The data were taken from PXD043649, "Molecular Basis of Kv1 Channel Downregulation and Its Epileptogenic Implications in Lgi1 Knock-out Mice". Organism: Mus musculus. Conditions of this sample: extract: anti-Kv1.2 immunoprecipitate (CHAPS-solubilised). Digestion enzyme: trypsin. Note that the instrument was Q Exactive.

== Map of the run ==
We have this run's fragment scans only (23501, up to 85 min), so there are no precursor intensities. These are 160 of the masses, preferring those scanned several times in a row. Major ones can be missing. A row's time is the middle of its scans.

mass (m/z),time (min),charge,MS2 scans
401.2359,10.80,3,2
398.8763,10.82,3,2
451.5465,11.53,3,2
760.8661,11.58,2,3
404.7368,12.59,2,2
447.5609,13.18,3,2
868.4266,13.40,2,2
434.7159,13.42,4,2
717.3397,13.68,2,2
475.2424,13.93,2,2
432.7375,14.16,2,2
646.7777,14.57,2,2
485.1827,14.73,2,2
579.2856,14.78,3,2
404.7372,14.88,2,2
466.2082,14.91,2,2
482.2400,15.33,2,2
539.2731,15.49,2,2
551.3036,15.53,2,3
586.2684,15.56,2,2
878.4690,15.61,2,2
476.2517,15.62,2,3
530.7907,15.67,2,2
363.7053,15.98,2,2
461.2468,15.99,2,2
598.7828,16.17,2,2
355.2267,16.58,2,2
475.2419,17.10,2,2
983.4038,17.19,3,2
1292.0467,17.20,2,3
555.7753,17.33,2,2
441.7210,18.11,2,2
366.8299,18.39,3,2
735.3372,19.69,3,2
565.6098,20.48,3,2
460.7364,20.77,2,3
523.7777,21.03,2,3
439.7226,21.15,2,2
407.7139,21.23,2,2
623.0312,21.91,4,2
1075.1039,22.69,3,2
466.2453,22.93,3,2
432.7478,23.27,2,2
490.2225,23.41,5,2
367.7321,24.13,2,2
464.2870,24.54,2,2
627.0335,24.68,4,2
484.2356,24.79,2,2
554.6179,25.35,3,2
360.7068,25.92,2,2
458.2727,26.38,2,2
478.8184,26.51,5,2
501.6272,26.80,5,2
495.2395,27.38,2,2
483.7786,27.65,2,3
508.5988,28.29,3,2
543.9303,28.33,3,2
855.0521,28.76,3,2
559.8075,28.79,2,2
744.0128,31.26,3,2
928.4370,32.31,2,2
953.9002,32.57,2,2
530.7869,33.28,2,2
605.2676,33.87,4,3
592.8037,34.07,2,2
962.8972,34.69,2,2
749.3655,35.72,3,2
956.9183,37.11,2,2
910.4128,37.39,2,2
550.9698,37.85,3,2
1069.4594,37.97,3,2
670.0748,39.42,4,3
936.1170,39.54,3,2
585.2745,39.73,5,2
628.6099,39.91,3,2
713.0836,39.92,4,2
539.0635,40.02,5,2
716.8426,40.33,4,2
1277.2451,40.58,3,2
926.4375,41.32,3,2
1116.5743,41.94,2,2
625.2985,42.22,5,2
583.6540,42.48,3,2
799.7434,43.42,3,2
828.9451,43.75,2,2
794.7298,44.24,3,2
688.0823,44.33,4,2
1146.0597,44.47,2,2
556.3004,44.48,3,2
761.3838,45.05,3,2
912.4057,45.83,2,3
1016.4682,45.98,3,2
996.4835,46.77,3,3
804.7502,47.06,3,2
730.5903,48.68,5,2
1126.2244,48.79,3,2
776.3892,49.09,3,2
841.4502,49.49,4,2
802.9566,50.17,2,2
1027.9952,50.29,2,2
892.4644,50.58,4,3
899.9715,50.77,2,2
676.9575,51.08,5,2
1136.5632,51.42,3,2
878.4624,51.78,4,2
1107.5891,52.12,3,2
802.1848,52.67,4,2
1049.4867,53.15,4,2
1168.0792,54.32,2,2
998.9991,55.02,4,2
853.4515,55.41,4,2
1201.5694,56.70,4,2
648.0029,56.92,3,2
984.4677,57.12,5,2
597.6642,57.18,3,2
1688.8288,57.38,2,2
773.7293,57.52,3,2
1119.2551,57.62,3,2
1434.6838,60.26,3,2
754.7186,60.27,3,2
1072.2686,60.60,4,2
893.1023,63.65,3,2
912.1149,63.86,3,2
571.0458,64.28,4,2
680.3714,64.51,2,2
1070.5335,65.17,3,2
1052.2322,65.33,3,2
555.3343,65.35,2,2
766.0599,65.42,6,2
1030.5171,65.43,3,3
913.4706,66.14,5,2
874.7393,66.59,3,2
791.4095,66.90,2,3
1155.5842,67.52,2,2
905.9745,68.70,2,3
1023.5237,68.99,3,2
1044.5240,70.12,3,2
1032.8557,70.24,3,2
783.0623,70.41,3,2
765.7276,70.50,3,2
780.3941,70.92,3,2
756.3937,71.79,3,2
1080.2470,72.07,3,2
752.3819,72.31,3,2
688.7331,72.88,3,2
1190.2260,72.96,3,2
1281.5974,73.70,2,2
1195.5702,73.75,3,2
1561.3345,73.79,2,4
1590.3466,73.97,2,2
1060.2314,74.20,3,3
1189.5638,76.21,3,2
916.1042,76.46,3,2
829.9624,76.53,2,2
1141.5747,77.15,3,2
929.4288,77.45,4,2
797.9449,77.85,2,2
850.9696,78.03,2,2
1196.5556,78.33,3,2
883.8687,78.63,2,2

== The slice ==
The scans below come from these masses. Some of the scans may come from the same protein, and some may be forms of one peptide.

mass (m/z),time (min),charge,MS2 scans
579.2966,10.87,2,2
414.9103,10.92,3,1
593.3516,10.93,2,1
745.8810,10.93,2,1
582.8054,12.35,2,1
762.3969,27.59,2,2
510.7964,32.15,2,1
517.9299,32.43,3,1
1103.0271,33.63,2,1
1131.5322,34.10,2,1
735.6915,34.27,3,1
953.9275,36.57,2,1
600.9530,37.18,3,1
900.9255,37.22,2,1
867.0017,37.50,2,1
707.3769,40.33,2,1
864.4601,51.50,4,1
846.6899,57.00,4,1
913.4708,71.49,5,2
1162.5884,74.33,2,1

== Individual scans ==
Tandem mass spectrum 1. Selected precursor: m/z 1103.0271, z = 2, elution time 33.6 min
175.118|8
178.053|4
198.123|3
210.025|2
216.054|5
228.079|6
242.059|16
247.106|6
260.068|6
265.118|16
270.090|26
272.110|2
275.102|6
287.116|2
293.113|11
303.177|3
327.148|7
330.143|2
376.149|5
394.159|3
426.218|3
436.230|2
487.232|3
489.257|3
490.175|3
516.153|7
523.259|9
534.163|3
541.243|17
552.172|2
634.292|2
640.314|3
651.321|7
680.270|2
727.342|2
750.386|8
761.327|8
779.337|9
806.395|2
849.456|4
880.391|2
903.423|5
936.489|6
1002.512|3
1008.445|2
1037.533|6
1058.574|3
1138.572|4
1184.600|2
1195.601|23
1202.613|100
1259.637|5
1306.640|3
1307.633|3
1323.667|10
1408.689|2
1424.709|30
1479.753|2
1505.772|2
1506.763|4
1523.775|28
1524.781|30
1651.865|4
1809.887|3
Peptide matches:
1. EYTC(cam)KVTQGTTSVVQSFNR | almost certain, 99%
Matched peaks: 175.118 = y1; 265.118 = a2; 275.102 = b2-H2O; 293.113 = b2; 376.149 = b3-H2O; 394.159 = b3; 436.230 = y3; 523.259 = y4; 634.292 = y5-NH3; 651.321 = y5; 750.386 = y6; 849.456 = y7; 936.489 = y8; 1037.533 = y9; 1138.572 = y10; 1195.601 = y11; 1306.640 = y12-NH3; 1307.633 = y12-NH3 M+1; 1323.667 = y12; 1424.709 = y13; 1505.772 = y14-H2O; 1506.763 = y14-NH3; 1523.775 = y14; 1524.781 = y14 M+1; 1651.865 = y15

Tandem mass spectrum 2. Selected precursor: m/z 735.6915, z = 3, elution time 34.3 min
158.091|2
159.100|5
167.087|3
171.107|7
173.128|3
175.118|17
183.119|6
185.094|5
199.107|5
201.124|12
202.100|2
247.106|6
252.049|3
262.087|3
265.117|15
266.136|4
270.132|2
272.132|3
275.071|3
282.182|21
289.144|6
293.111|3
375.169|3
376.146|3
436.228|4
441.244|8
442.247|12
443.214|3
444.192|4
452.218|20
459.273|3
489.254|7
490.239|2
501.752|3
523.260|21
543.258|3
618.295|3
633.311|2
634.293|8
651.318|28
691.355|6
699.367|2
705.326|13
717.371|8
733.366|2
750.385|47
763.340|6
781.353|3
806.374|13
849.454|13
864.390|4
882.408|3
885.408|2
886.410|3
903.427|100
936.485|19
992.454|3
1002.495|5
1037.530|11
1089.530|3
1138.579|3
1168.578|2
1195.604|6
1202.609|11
The same neutral mass as scan 1, in a different charge state. The peaks in common include scan 1's y4, y5, y6, y7, y8, y9, y10 and y11.
Peptide matches:
1. EYTC(cam)KVTQGTTSVVQSFNR | almost certain, 99%
Matched peaks: 158.091 = y1-NH3; 173.128 = internal VT-CO; 175.118 = y1; 201.124 = internal VT; 265.117 = a2; 272.132 = y2-NH3; 293.111 = b2; 376.146 = b3-H2O; 436.228 = y3; 523.260 = y4; 633.311 = y5-H2O; 634.293 = y5-NH3; 651.318 = y5; 733.366 = y6-NH3; 750.385 = y6; 763.340 = b6-H2O; 781.353 = b6; 849.454 = y7; 864.390 = b7-H2O; 936.485 = y8; 992.454 = b8-H2O; 1037.530 = y9; 1138.579 = y10; 1195.604 = y11

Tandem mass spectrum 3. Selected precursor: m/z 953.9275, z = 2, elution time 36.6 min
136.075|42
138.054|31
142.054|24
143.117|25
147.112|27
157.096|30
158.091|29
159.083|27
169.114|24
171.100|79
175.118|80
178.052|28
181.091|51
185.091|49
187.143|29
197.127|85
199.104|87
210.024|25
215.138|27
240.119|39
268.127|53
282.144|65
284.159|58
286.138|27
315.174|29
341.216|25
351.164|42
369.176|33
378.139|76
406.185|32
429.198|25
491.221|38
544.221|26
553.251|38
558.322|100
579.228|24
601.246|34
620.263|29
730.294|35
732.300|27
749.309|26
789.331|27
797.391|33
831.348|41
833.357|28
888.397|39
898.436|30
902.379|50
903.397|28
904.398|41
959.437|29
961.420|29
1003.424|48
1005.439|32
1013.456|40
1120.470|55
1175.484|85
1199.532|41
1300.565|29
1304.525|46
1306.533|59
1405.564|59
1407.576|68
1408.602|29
Peptide matches:
1. LN(deam)SLQTEDTATYYC(cam)AR | more likely than not, 80%
2. something unlisted | less likely, 20%
Source protein: Single chain Fv (Q99NG4), if the peptide is right
Matched peaks: 136.075 = Y immonium; 158.091 = y1-NH3; 175.118 = y1; 406.185 = y3; 831.348 = y14-NH3++; 833.357 = y6; 904.398 = y7; 1005.439 = y8; 1120.470 = y9

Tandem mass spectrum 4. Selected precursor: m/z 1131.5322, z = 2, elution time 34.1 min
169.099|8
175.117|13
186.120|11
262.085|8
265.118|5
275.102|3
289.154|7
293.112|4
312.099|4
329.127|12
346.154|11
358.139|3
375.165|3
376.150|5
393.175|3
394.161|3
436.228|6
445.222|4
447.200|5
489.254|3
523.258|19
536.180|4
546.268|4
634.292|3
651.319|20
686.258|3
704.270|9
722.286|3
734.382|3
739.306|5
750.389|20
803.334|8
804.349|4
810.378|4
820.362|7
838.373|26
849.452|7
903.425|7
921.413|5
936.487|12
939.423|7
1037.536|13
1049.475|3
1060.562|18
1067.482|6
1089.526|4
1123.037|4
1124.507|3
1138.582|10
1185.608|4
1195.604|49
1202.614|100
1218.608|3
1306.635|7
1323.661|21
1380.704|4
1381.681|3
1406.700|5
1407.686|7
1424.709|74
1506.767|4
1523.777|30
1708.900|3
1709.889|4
Against scan 2, the neutral mass is about 57.00 Da heavier. Shared peaks include that scan's y4, y5, y6, y7, y8, y9, y10 and y11.
Peptide matches:
1. EYTC(cam)K(cam)VTQGTTSVVQSFNR | highly likely, 90%
Matched peaks: 175.117 = y1; 262.085 = internal TC(cam); 265.118 = a2; 275.102 = b2-H2O; 293.112 = b2; 346.154 = internal C(cam)K(cam); 376.150 = b3-H2O; 394.161 = b3; 436.228 = y3; 445.222 = internal C(cam)K(cam)V; 447.200 = internal TC(cam)K(cam); 523.258 = y4; 536.180 = b4-H2O; 546.268 = internal TC(cam)K(cam)V; 634.292 = y5-NH3; 651.319 = y5; 722.286 = b5-NH3; 739.306 = b5; 750.389 = y6; 810.378 = a6; 820.362 = b6-H2O; 838.373 = b6; 849.452 = y7; 921.413 = b7-H2O; 936.487 = y8; 939.423 = b7; 1037.536 = y9; 1049.475 = b8-H2O; 1067.482 = b8; 1123.037 = p-NH3++; 1124.507 = b9; 1138.582 = y10; 1195.604 = y11; 1306.635 = y12-NH3; 1323.661 = y12; 1406.700 = y13-H2O; 1407.686 = y13-NH3; 1424.709 = y13; 1506.767 = y14-NH3; 1523.777 = y14; 1708.900 = y15; 1709.889 = y15 M+1

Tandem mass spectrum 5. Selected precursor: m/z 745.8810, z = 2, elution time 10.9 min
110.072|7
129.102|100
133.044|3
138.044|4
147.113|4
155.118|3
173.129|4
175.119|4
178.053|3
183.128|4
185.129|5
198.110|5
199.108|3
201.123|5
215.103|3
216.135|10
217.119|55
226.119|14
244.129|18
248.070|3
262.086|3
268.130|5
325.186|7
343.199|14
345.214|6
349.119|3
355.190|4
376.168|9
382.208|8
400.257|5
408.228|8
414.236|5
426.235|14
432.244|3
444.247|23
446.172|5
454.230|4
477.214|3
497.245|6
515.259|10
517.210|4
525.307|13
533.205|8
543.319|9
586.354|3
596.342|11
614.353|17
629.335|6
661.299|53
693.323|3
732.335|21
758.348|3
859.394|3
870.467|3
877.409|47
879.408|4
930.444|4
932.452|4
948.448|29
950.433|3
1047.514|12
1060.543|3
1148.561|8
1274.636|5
Peptide matches:
1. VDKTVAPSTC(cam)SKPT | almost certain, 99%
Matched peaks: 133.044 = C(cam) immonium; 173.129 = internal TV-CO; 199.108 = y2-H2O; 201.123 = internal TV; 215.103 = b2; 216.135 = internal SK; 217.119 = y2; 244.129 = internal DK; 248.070 = internal C(cam)S; 262.086 = internal TC(cam); 325.186 = b3-H2O; 343.199 = b3; 345.214 = y3; 349.119 = internal STC(cam); 376.168 = internal C(cam)SK; 400.257 = internal KTVA; 414.236 = y4-H2O; 426.235 = b4-H2O; 432.244 = y4; 444.247 = b4; 446.172 = internal PSTC(cam); 477.214 = internal TC(cam)SK; 515.259 = y10-H2O++; 525.307 = b5-H2O; 533.205 = internal PSTC(cam)S; 543.319 = b5; 586.354 = a6; 596.342 = b6-H2O; 614.353 = b6; 661.299 = internal PSTC(cam)SK; 693.323 = y6; 859.394 = y8-H2O; 877.409 = y8; 930.444 = y9-H2O; 948.448 = y9; 1047.514 = y10; 1148.561 = y11; 1274.636 = b12

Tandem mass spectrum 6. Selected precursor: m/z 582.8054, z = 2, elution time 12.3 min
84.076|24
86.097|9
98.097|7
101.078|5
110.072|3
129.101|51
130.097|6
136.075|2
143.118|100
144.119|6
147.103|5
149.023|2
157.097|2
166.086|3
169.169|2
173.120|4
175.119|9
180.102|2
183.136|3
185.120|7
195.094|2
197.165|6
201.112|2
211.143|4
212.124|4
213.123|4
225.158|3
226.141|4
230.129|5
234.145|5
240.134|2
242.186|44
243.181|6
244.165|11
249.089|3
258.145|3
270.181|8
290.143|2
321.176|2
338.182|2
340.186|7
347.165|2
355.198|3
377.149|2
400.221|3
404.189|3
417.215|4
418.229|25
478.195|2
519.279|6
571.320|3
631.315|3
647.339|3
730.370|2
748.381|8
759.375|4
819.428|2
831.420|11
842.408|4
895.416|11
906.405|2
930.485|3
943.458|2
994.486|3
Peptide matches:
1. (cam)-IVM(ox)TQTPSSK | highly likely, 90%
Matched peaks: 86.097 = L/I immonium; 129.101 = y1-H2O; 143.118 = a1; 144.119 = a1 M+1; 234.145 = y2; 242.186 = a2; 249.089 = internal M(ox)T; 270.181 = b2; 321.176 = y3; 377.149 = internal M(ox)TQ; 400.221 = y4-H2O; 417.215 = b3; 418.229 = y4; 478.195 = internal M(ox)TQT; 519.279 = y5; 647.339 = y6; 730.370 = y7-H2O; 748.381 = y7; 831.420 = y8-CH4SO; 895.416 = y8; 930.485 = y9-CH4SO; 994.486 = y9

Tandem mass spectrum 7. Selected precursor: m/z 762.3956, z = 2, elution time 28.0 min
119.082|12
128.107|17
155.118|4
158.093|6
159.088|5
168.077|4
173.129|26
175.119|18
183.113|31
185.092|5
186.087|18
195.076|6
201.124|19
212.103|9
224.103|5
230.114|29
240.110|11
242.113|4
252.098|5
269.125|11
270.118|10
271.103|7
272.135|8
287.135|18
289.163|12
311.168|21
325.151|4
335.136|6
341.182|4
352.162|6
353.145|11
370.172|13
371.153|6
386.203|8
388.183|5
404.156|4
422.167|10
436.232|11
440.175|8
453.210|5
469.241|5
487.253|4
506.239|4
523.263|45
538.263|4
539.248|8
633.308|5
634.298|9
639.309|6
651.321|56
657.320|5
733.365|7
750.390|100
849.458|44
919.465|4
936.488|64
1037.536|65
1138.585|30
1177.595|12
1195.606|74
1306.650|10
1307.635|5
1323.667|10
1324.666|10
Relative to scan 1, this peptide measures about 681.26 Da lighter. Recurring here: that scan's y5, y6, y7, y8, y9, y10, y11 and y12.
Peptide matches:
1. VTQGTTSVVQSFNR | almost certain, 99%
Matched peaks: 158.093 = y1-NH3; 173.129 = a2; 175.119 = y1; 183.113 = b2-H2O; 186.087 = internal QG; 201.124 = b2; 212.103 = internal TQ-H2O; 230.114 = internal TQ; 269.125 = internal TQG-H2O; 272.135 = y2-NH3; 287.135 = internal TQG; 289.163 = y2; 311.168 = b3-H2O; 386.203 = b4; 388.183 = internal TQGT; 436.232 = y3; 469.241 = b5-H2O; 487.253 = b5; 506.239 = y4-NH3; 523.263 = y4; 633.308 = y5-H2O; 634.298 = y5-NH3; 651.321 = y5; 657.320 = b7-H2O; 733.365 = y6-NH3; 750.390 = y6; 849.458 = y7; 919.465 = y8-NH3; 936.488 = y8; 1037.536 = y9; 1138.585 = y10; 1177.595 = y11-H2O; 1195.606 = y11; 1306.650 = y12-NH3; 1323.667 = y12; 1324.666 = y12 M+1

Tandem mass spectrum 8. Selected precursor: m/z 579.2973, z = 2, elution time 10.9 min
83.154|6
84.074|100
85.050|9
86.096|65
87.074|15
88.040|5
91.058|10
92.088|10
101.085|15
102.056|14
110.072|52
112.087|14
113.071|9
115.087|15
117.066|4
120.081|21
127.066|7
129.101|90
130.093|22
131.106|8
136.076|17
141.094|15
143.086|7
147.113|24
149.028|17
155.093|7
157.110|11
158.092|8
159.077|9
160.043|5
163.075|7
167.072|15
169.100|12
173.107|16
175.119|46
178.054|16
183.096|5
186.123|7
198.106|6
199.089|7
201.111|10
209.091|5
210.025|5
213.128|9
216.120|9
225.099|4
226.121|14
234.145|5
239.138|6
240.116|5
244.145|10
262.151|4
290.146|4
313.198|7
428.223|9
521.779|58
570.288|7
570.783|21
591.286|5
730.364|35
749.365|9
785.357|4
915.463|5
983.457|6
Peptide matches:
1. N(deam)GVRPSHFSR | almost certain, 98%
Source protein: Small ribosomal subunit protein eS19 (Rps19, Q9CZX8)
Matched peaks: 88.040 = a1; 110.072 = H immonium; 112.087 = R-NH3 immonium; 120.081 = F immonium; 158.092 = y1-NH3; 175.119 = y1; 262.151 = y2; 313.198 = internal GVR; 428.223 = b4; 521.779 = y9++; 570.288 = p-H2O++; 570.783 = p-NH3++; 730.364 = y6; 749.365 = b7; 983.457 = b9

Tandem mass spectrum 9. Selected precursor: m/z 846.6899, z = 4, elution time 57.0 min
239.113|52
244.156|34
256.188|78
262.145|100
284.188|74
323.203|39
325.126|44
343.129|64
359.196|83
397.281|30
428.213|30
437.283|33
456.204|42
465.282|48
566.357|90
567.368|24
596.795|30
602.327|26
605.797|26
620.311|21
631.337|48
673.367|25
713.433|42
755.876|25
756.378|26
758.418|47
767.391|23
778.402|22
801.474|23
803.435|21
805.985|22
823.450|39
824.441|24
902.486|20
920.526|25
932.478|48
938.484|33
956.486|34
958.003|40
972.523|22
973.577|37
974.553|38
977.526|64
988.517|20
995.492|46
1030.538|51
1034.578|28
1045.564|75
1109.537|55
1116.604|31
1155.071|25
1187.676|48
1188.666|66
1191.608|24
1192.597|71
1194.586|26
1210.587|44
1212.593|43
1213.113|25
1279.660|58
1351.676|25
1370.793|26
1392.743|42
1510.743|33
Peptide matches:
1. IITHPNFNGNTLDNDIM(ox)LIK(cm)LSSPATLNSR | less likely, 30%
2. something unlisted | more likely than not, 70%
Source protein: Trypsin (P00761, Sus scrofa), a common contaminant, if the peptide is right
Matched peaks: 465.282 = b4; 596.795 = b11-NH3++; 758.418 = y7; 823.450 = b7; 932.478 = y9; 1045.564 = y10; 1191.608 = b11-H2O

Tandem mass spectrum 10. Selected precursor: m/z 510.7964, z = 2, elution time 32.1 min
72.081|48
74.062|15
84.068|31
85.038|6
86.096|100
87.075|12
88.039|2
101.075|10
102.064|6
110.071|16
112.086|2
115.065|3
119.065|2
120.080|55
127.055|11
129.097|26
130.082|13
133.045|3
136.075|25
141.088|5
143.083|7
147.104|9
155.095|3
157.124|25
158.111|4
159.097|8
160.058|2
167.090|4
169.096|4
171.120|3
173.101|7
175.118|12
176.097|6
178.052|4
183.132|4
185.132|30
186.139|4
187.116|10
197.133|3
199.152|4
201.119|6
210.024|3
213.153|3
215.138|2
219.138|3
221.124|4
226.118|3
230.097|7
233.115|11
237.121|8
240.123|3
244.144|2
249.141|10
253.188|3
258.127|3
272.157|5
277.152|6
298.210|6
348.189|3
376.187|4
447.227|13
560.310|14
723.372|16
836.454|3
Peptide matches:
1. ALIYLASNR | almost certain, 99%
Source protein: Immunoglobulin kappa variable 6-14 (Igkv6-14, A0A140T8P1)
Matched peaks: 86.096 = L/I immonium; 112.086 = R-NH3 immonium; 136.075 = Y immonium; 175.118 = y1; 272.157 = internal LAS; 298.210 = b3; 348.189 = internal YLA; 376.187 = y3; 447.227 = y4; 560.310 = y5; 723.372 = y6; 836.454 = y7

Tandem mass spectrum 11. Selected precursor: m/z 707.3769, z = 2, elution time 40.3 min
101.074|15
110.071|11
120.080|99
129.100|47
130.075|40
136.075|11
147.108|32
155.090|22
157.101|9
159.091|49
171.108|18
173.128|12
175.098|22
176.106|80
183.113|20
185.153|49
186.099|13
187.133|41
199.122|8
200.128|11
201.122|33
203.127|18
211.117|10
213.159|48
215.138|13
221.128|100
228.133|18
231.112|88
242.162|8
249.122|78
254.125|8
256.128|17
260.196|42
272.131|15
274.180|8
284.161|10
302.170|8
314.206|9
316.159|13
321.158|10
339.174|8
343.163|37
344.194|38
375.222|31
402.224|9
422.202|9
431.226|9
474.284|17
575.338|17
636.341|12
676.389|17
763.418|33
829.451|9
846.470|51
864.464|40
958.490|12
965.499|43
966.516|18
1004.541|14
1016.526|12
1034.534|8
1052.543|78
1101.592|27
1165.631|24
Peptide matches:
1. FTISTTSTTVDLK | more likely than not, 75%
2. something unlisted | less likely, 25%
Matched peaks: 120.080 = F immonium; 129.100 = y1-H2O; 173.128 = internal IS-CO; 183.113 = internal IS-H2O; 201.122 = internal IS; 215.138 = internal TI; 221.128 = a2; 231.112 = b2-H2O; 249.122 = b2; 260.196 = y2; 284.161 = internal TIS-H2O; 302.170 = internal TIS; 344.194 = b3-H2O; 375.222 = y3; 431.226 = b4-H2O; 575.338 = y5; 676.389 = y6; 763.418 = y7; 864.464 = y8; 1034.534 = y10-H2O; 1052.543 = y10; 1165.631 = y11

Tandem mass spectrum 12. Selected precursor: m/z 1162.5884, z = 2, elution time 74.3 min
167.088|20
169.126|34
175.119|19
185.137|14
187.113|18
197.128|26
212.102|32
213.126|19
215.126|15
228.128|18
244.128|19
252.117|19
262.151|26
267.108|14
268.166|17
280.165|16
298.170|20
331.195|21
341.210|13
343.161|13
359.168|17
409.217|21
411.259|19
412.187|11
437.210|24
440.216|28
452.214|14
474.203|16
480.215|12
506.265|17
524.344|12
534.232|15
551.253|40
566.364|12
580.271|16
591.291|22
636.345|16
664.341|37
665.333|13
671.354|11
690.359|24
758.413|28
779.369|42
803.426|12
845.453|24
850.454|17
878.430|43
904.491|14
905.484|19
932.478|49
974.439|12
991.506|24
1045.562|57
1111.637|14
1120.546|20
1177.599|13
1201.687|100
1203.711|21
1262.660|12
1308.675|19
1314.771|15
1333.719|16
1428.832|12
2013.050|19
Peptide matches:
1. LGEHNIDVLEGNEQFINAAKI | more likely than not, 75%
2. something unlisted | less likely, 25%
Source protein: Trypsin (P00761, Sus scrofa), a common contaminant, if the peptide is right
Matched peaks: 409.217 = a4; 437.210 = b4; 534.232 = b5-NH3; 551.253 = b5; 636.345 = a6; 664.341 = b6; 779.369 = b7; 878.430 = b8; 991.506 = b9; 1120.546 = b10; 1177.599 = b11

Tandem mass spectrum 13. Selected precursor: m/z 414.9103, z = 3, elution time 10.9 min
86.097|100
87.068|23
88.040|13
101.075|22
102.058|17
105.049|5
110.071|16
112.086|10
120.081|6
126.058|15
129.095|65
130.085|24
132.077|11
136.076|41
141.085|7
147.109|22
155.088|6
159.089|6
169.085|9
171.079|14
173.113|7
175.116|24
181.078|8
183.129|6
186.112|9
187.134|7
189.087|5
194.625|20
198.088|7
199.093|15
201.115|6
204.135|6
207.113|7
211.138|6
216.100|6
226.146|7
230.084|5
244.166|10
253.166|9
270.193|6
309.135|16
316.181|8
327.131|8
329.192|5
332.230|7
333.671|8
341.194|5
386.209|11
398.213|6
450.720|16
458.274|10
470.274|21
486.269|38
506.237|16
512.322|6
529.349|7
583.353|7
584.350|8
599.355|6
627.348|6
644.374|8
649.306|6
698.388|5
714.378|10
Peptide matches:
1. LRAEIDNVK(cam)K | more likely than not, 65%
2. LRAEIDNVKK(cam) | less likely, 5%
3. something unlisted | less likely, 30%
Source protein: Keratin, type II cytoskeletal 5 (KRT5, P13647, Homo sapiens) (or a close relative), a common contaminant, if the peptide is right
Matched peaks for the first candidate: 86.097 = L/I immonium; 88.040 = D immonium; 112.086 = R-NH3 immonium; 130.085 = y1-NH3; 253.166 = b2-NH3; 270.193 = b2; 332.230 = y2; 470.274 = b4; 583.353 = b5; 698.388 = b6

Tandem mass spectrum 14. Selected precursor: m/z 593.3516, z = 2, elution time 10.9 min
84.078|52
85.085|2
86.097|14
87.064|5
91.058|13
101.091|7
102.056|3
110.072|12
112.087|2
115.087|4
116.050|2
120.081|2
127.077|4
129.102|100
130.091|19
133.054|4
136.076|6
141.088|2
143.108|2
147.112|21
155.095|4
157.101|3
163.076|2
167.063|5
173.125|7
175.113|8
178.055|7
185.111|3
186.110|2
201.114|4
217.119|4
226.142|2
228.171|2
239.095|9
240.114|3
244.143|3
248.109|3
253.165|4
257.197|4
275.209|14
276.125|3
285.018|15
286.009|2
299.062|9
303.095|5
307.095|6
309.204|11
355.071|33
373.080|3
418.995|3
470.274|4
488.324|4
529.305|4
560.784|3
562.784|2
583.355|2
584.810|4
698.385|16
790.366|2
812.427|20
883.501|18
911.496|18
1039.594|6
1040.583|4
Peptide matches:
1. LRAEIDNVKK | almost certain, 99%
Source protein: Keratin, type II cytoskeletal 5 (KRT5, P13647, Homo sapiens) (or a close relative), a common contaminant
Matched peaks: 86.097 = L/I immonium; 102.056 = E immonium; 112.087 = R-NH3 immonium; 129.102 = y1-H2O; 147.112 = y1; 253.165 = b2-NH3; 257.197 = y2-H2O; 275.209 = y2; 470.274 = b4; 488.324 = y4; 583.355 = b5; 698.385 = b6; 812.427 = b7; 883.501 = a8; 911.496 = b8; 1039.594 = b9

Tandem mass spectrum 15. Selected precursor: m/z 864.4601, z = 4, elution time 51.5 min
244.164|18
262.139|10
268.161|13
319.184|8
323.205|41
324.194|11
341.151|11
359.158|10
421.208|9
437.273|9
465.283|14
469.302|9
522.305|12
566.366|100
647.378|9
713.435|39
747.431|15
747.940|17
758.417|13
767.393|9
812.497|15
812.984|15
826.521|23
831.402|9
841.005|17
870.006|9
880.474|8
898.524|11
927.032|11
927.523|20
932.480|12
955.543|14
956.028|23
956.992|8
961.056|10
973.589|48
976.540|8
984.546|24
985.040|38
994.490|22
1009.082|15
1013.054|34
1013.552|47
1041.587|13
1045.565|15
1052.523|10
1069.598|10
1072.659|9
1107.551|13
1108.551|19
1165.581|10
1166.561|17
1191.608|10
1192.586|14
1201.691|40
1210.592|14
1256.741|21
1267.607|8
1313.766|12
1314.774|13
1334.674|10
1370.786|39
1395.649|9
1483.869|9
Peptide matches:
1. TAVAWYQQKPGQSPKALIYLASNRHTGVPDR via the M+2 peak | less likely, 25%
2. TAVAWYQQKPGQSPKALIYLASN(deam)RHTGVPDR via the M+1 peak | less likely, 10%
3. something unlisted | more likely than not, 65%
Source protein: Immunoglobulin kappa variable 6-14 (Igkv6-14, A0A140T8P1), if the peptide is right
Matched peaks for the first candidate: 244.164 = a3; 956.028 = y17++; 984.546 = b18++; 985.040 = b18++ M+1; 1191.608 = y11-H2O; 1192.586 = y11-NH3

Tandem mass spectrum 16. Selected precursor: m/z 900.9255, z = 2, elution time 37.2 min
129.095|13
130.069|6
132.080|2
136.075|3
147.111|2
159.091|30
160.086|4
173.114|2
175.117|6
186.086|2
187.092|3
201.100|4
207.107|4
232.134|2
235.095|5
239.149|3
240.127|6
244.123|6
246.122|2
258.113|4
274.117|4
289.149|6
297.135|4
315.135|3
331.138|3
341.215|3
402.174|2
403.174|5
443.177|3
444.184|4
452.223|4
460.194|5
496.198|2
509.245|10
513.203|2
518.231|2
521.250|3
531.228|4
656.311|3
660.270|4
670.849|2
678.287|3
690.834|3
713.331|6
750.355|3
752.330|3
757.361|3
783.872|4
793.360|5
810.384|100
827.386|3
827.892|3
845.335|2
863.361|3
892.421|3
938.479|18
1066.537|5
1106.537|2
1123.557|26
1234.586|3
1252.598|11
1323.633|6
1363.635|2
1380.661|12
Peptide matches:
1. FSWGAEGQKPGFGYGGR | almost certain, 99%
Source protein: Isoform 4 of Myelin basic protein (Mbp, P04370-4) (or a close relative)
Matched peaks: 136.075 = Y immonium; 159.091 = W immonium; 175.117 = y1; 186.086 = internal GQ; 246.122 = internal SW-CO; 274.117 = internal SW; 331.138 = internal SWG; 402.174 = internal SWGA; 403.174 = b3-H2O; 444.184 = internal WGAE; 452.223 = y4; 460.194 = b4-H2O; 509.245 = y5; 531.228 = b5-H2O; 656.311 = y6; 660.270 = b6-H2O; 678.287 = b6; 690.834 = y14++; 713.331 = y7; 783.872 = y15++; 793.360 = y8-NH3; 810.384 = y8; 827.386 = y16++; 827.892 = y16++ M+1; 863.361 = b8; 938.479 = y9; 1066.537 = y10; 1106.537 = y11-NH3; 1123.557 = y11; 1234.586 = y12-H2O; 1252.598 = y12; 1323.633 = y13; 1363.635 = y14-NH3; 1380.661 = y14

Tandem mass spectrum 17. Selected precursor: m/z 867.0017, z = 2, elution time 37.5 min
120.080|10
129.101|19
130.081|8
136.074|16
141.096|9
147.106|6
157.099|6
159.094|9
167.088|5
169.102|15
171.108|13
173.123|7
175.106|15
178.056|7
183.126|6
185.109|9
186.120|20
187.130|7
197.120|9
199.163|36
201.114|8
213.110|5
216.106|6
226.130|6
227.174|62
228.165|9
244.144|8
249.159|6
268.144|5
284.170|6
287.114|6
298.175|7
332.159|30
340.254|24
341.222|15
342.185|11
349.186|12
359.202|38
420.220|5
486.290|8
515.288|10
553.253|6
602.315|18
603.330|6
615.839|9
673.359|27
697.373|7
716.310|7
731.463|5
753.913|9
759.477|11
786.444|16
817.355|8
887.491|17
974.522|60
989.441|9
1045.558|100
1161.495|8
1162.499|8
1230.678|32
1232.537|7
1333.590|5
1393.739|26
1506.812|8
Peptide matches:
1. LLIYK(cam)ASTLASGVPSR | highly likely, 90%
Matched peaks: 136.074 = Y immonium; 227.174 = b2; 340.254 = b3; 349.186 = internal YK(cam); 359.202 = y3; 420.220 = internal YK(cam)A; 515.288 = y5; 602.315 = y6; 615.839 = y12++; 673.359 = y7; 697.373 = y13++; 753.913 = y14++; 759.477 = b6; 786.444 = y8; 887.491 = y9; 974.522 = y10; 1045.558 = y11; 1230.678 = y12; 1393.739 = y13; 1506.812 = y14

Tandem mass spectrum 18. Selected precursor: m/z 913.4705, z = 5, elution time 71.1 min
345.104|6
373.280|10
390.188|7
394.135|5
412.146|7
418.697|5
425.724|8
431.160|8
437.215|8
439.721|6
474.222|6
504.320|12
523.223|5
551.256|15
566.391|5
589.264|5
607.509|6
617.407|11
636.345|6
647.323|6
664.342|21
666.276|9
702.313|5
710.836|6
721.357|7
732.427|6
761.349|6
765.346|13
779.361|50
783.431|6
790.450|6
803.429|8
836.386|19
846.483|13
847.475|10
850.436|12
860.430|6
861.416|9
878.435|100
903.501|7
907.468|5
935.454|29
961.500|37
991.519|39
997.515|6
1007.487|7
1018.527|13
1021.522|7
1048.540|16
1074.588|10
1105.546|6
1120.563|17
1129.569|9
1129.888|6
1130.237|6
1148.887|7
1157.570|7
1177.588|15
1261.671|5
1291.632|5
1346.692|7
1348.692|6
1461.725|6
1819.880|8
Peptide matches:
1. LGEHNIDVLEGNEQFINAAK(lac)IITH(ox)PNFNGNTLDNDIMLIK | less likely, 25%
2. LGEHNIDVLEGNEQFINAAK(lac)IITHP(ox)NFNGNTLDNDIMLIK | less likely, 15%
3. something unlisted | about even, 60%
Source protein: Trypsin (P00761, Sus scrofa), a common contaminant, if the peptide is right
Matched peaks for the first candidate: 345.104 = internal DND; 373.280 = y3; 390.188 = b7++; 437.215 = b4; 439.721 = b8++; 504.320 = y4; 551.256 = b5; 617.407 = y5; 636.345 = y11-H2O++; 647.323 = b6-NH3; 664.342 = b6; 702.313 = b13-NH3++; 710.836 = b13++; 732.427 = y6; 761.349 = b7-H2O; 779.361 = b7; 846.483 = y7; 850.436 = a8; 860.430 = b8-H2O; 861.416 = y15++; 878.435 = b8; 961.500 = y8; 991.519 = b9; 1048.540 = y27+++; 1074.588 = y9; 1120.563 = b10; 1129.569 = y29+++; 1130.237 = b30+++; 1177.588 = b11; 1291.632 = b12; 1346.692 = y12

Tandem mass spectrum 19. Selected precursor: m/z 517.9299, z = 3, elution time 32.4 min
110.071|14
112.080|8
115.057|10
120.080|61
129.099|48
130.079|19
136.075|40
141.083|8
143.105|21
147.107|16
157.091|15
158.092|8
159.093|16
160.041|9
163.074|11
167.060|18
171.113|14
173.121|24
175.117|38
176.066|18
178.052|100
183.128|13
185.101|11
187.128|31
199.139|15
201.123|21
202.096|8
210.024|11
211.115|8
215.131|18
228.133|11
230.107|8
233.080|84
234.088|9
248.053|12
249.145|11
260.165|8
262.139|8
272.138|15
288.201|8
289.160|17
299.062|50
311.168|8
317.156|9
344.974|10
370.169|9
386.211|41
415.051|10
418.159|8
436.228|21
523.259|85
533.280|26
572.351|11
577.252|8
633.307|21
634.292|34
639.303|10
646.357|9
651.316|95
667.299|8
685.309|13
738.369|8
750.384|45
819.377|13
Peptide matches:
1. VTQGTTS(fo)VVQSFNR | about even, 50%
2. VTQGTT(fo)SVVQSFNR | less likely, 20%
3. VTQGT(fo)TSVVQSFNR | less likely, 20%
4. something unlisted | less likely, 10%
Matched peaks for the first candidate: 120.080 = F immonium; 158.092 = y1-NH3; 175.117 = y1; 201.123 = b2; 289.160 = y2; 311.168 = b3-H2O; 317.156 = y5-H2O++; 436.228 = y3; 523.259 = y4; 633.307 = y5-H2O; 634.292 = y5-NH3; 651.316 = y5; 685.309 = b7-H2O; 750.384 = y6

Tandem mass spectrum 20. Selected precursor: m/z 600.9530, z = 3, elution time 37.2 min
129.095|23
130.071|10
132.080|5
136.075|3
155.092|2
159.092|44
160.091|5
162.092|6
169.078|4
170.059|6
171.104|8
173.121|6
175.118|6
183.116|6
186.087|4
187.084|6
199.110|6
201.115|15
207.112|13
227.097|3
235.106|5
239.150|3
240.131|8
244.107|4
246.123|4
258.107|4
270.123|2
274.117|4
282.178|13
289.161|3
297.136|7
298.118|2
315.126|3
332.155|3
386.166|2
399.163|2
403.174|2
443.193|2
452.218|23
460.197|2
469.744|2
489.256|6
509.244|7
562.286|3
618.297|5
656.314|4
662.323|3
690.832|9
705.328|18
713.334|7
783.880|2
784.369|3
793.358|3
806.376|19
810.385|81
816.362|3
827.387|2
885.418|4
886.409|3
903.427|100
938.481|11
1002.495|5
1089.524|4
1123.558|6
The same neutral mass as scan 16, at another charge and at about the same time. Shared peaks include that scan's y5, y6, y7, y8, y9, y11, y14++ and y16++.
Peptide matches:
1. FSWGAEGQKPGFGYGGR | almost certain, 99%
Source protein: Isoform 4 of Myelin basic protein (Mbp, P04370-4) (or a close relative)
Matched peaks: 136.075 = Y immonium; 159.092 = W immonium; 175.118 = y1; 186.087 = internal GQ; 207.112 = a2; 235.106 = b2; 244.107 = internal WG; 246.123 = internal SW-CO; 258.107 = internal GAE; 274.117 = internal SW; 289.161 = y3; 315.126 = internal EGQ; 386.166 = internal AEGQ; 403.174 = b3-H2O; 452.218 = y4; 460.197 = b4-H2O; 469.744 = y9++; 509.244 = y5; 562.286 = y11++; 618.297 = y12-NH3++; 656.314 = y6; 662.323 = y13++; 690.832 = y14++; 713.334 = y7; 793.358 = y8-NH3; 810.385 = y8; 827.387 = y16++; 938.481 = y9; 1123.558 = y11

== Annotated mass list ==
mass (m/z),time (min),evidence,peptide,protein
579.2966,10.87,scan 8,N(deam)GVRPSHFSR,Rps19
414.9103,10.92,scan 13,LRAEIDNVK(cam)K (uncertain),"KRT5 of Homo sapiens (or a close relative), a contaminant, if the peptide is right"
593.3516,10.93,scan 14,LRAEIDNVKK,"KRT5 of Homo sapiens (or a close relative), a contaminant"
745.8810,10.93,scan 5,VDKTVAPSTC(cam)SKPT,-
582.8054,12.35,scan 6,(cam)-IVM(ox)TQTPSSK,-
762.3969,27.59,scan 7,VTQGTTSVVQSFNR,-
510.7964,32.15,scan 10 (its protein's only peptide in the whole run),ALIYLASNR,Igkv6-14 (rests on one peptide)
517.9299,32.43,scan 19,VTQGTTS(fo)VVQSFNR (site uncertain),-
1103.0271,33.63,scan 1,EYTC(cam)KVTQGTTSVVQSFNR,-
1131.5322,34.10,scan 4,EYTC(cam)K(cam)VTQGTTSVVQSFNR,-
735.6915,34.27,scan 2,EYTC(cam)KVTQGTTSVVQSFNR,-
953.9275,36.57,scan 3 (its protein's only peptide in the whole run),LN(deam)SLQTEDTATYYC(cam)AR (uncertain),"Single chain Fv (Q99NG4), if the peptide is right (rests on one peptide)"
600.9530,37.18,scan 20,FSWGAEGQKPGFGYGGR,Mbp (or a close relative)
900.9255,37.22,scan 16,FSWGAEGQKPGFGYGGR,Mbp (or a close relative)
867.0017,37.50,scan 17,LLIYK(cam)ASTLASGVPSR,-
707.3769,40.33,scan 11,FTISTTSTTVDLK (uncertain),-
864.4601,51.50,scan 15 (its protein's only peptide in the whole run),TAVAWYQQKPGQSPKALIYLASNRHTGVPDR via the M+2 peak (only a guess),"Igkv6-14, if the peptide is right (rests on one peptide)"
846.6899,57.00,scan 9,IITHPNFNGNTLDNDIM(ox)LIK(cm)LSSPATLNSR (only a guess),"Trypsin (P00761) of Sus scrofa, a contaminant, if the peptide is right"
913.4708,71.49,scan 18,LGEHNIDVLEGNEQFINAAK(lac)IITH(ox)PNFNGNTLDNDIMLIK (only a guess),"Trypsin (P00761) of Sus scrofa, a contaminant, if the peptide is right"
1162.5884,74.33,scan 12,LGEHNIDVLEGNEQFINAAKI (uncertain),"Trypsin (P00761) of Sus scrofa, a contaminant, if the peptide is right"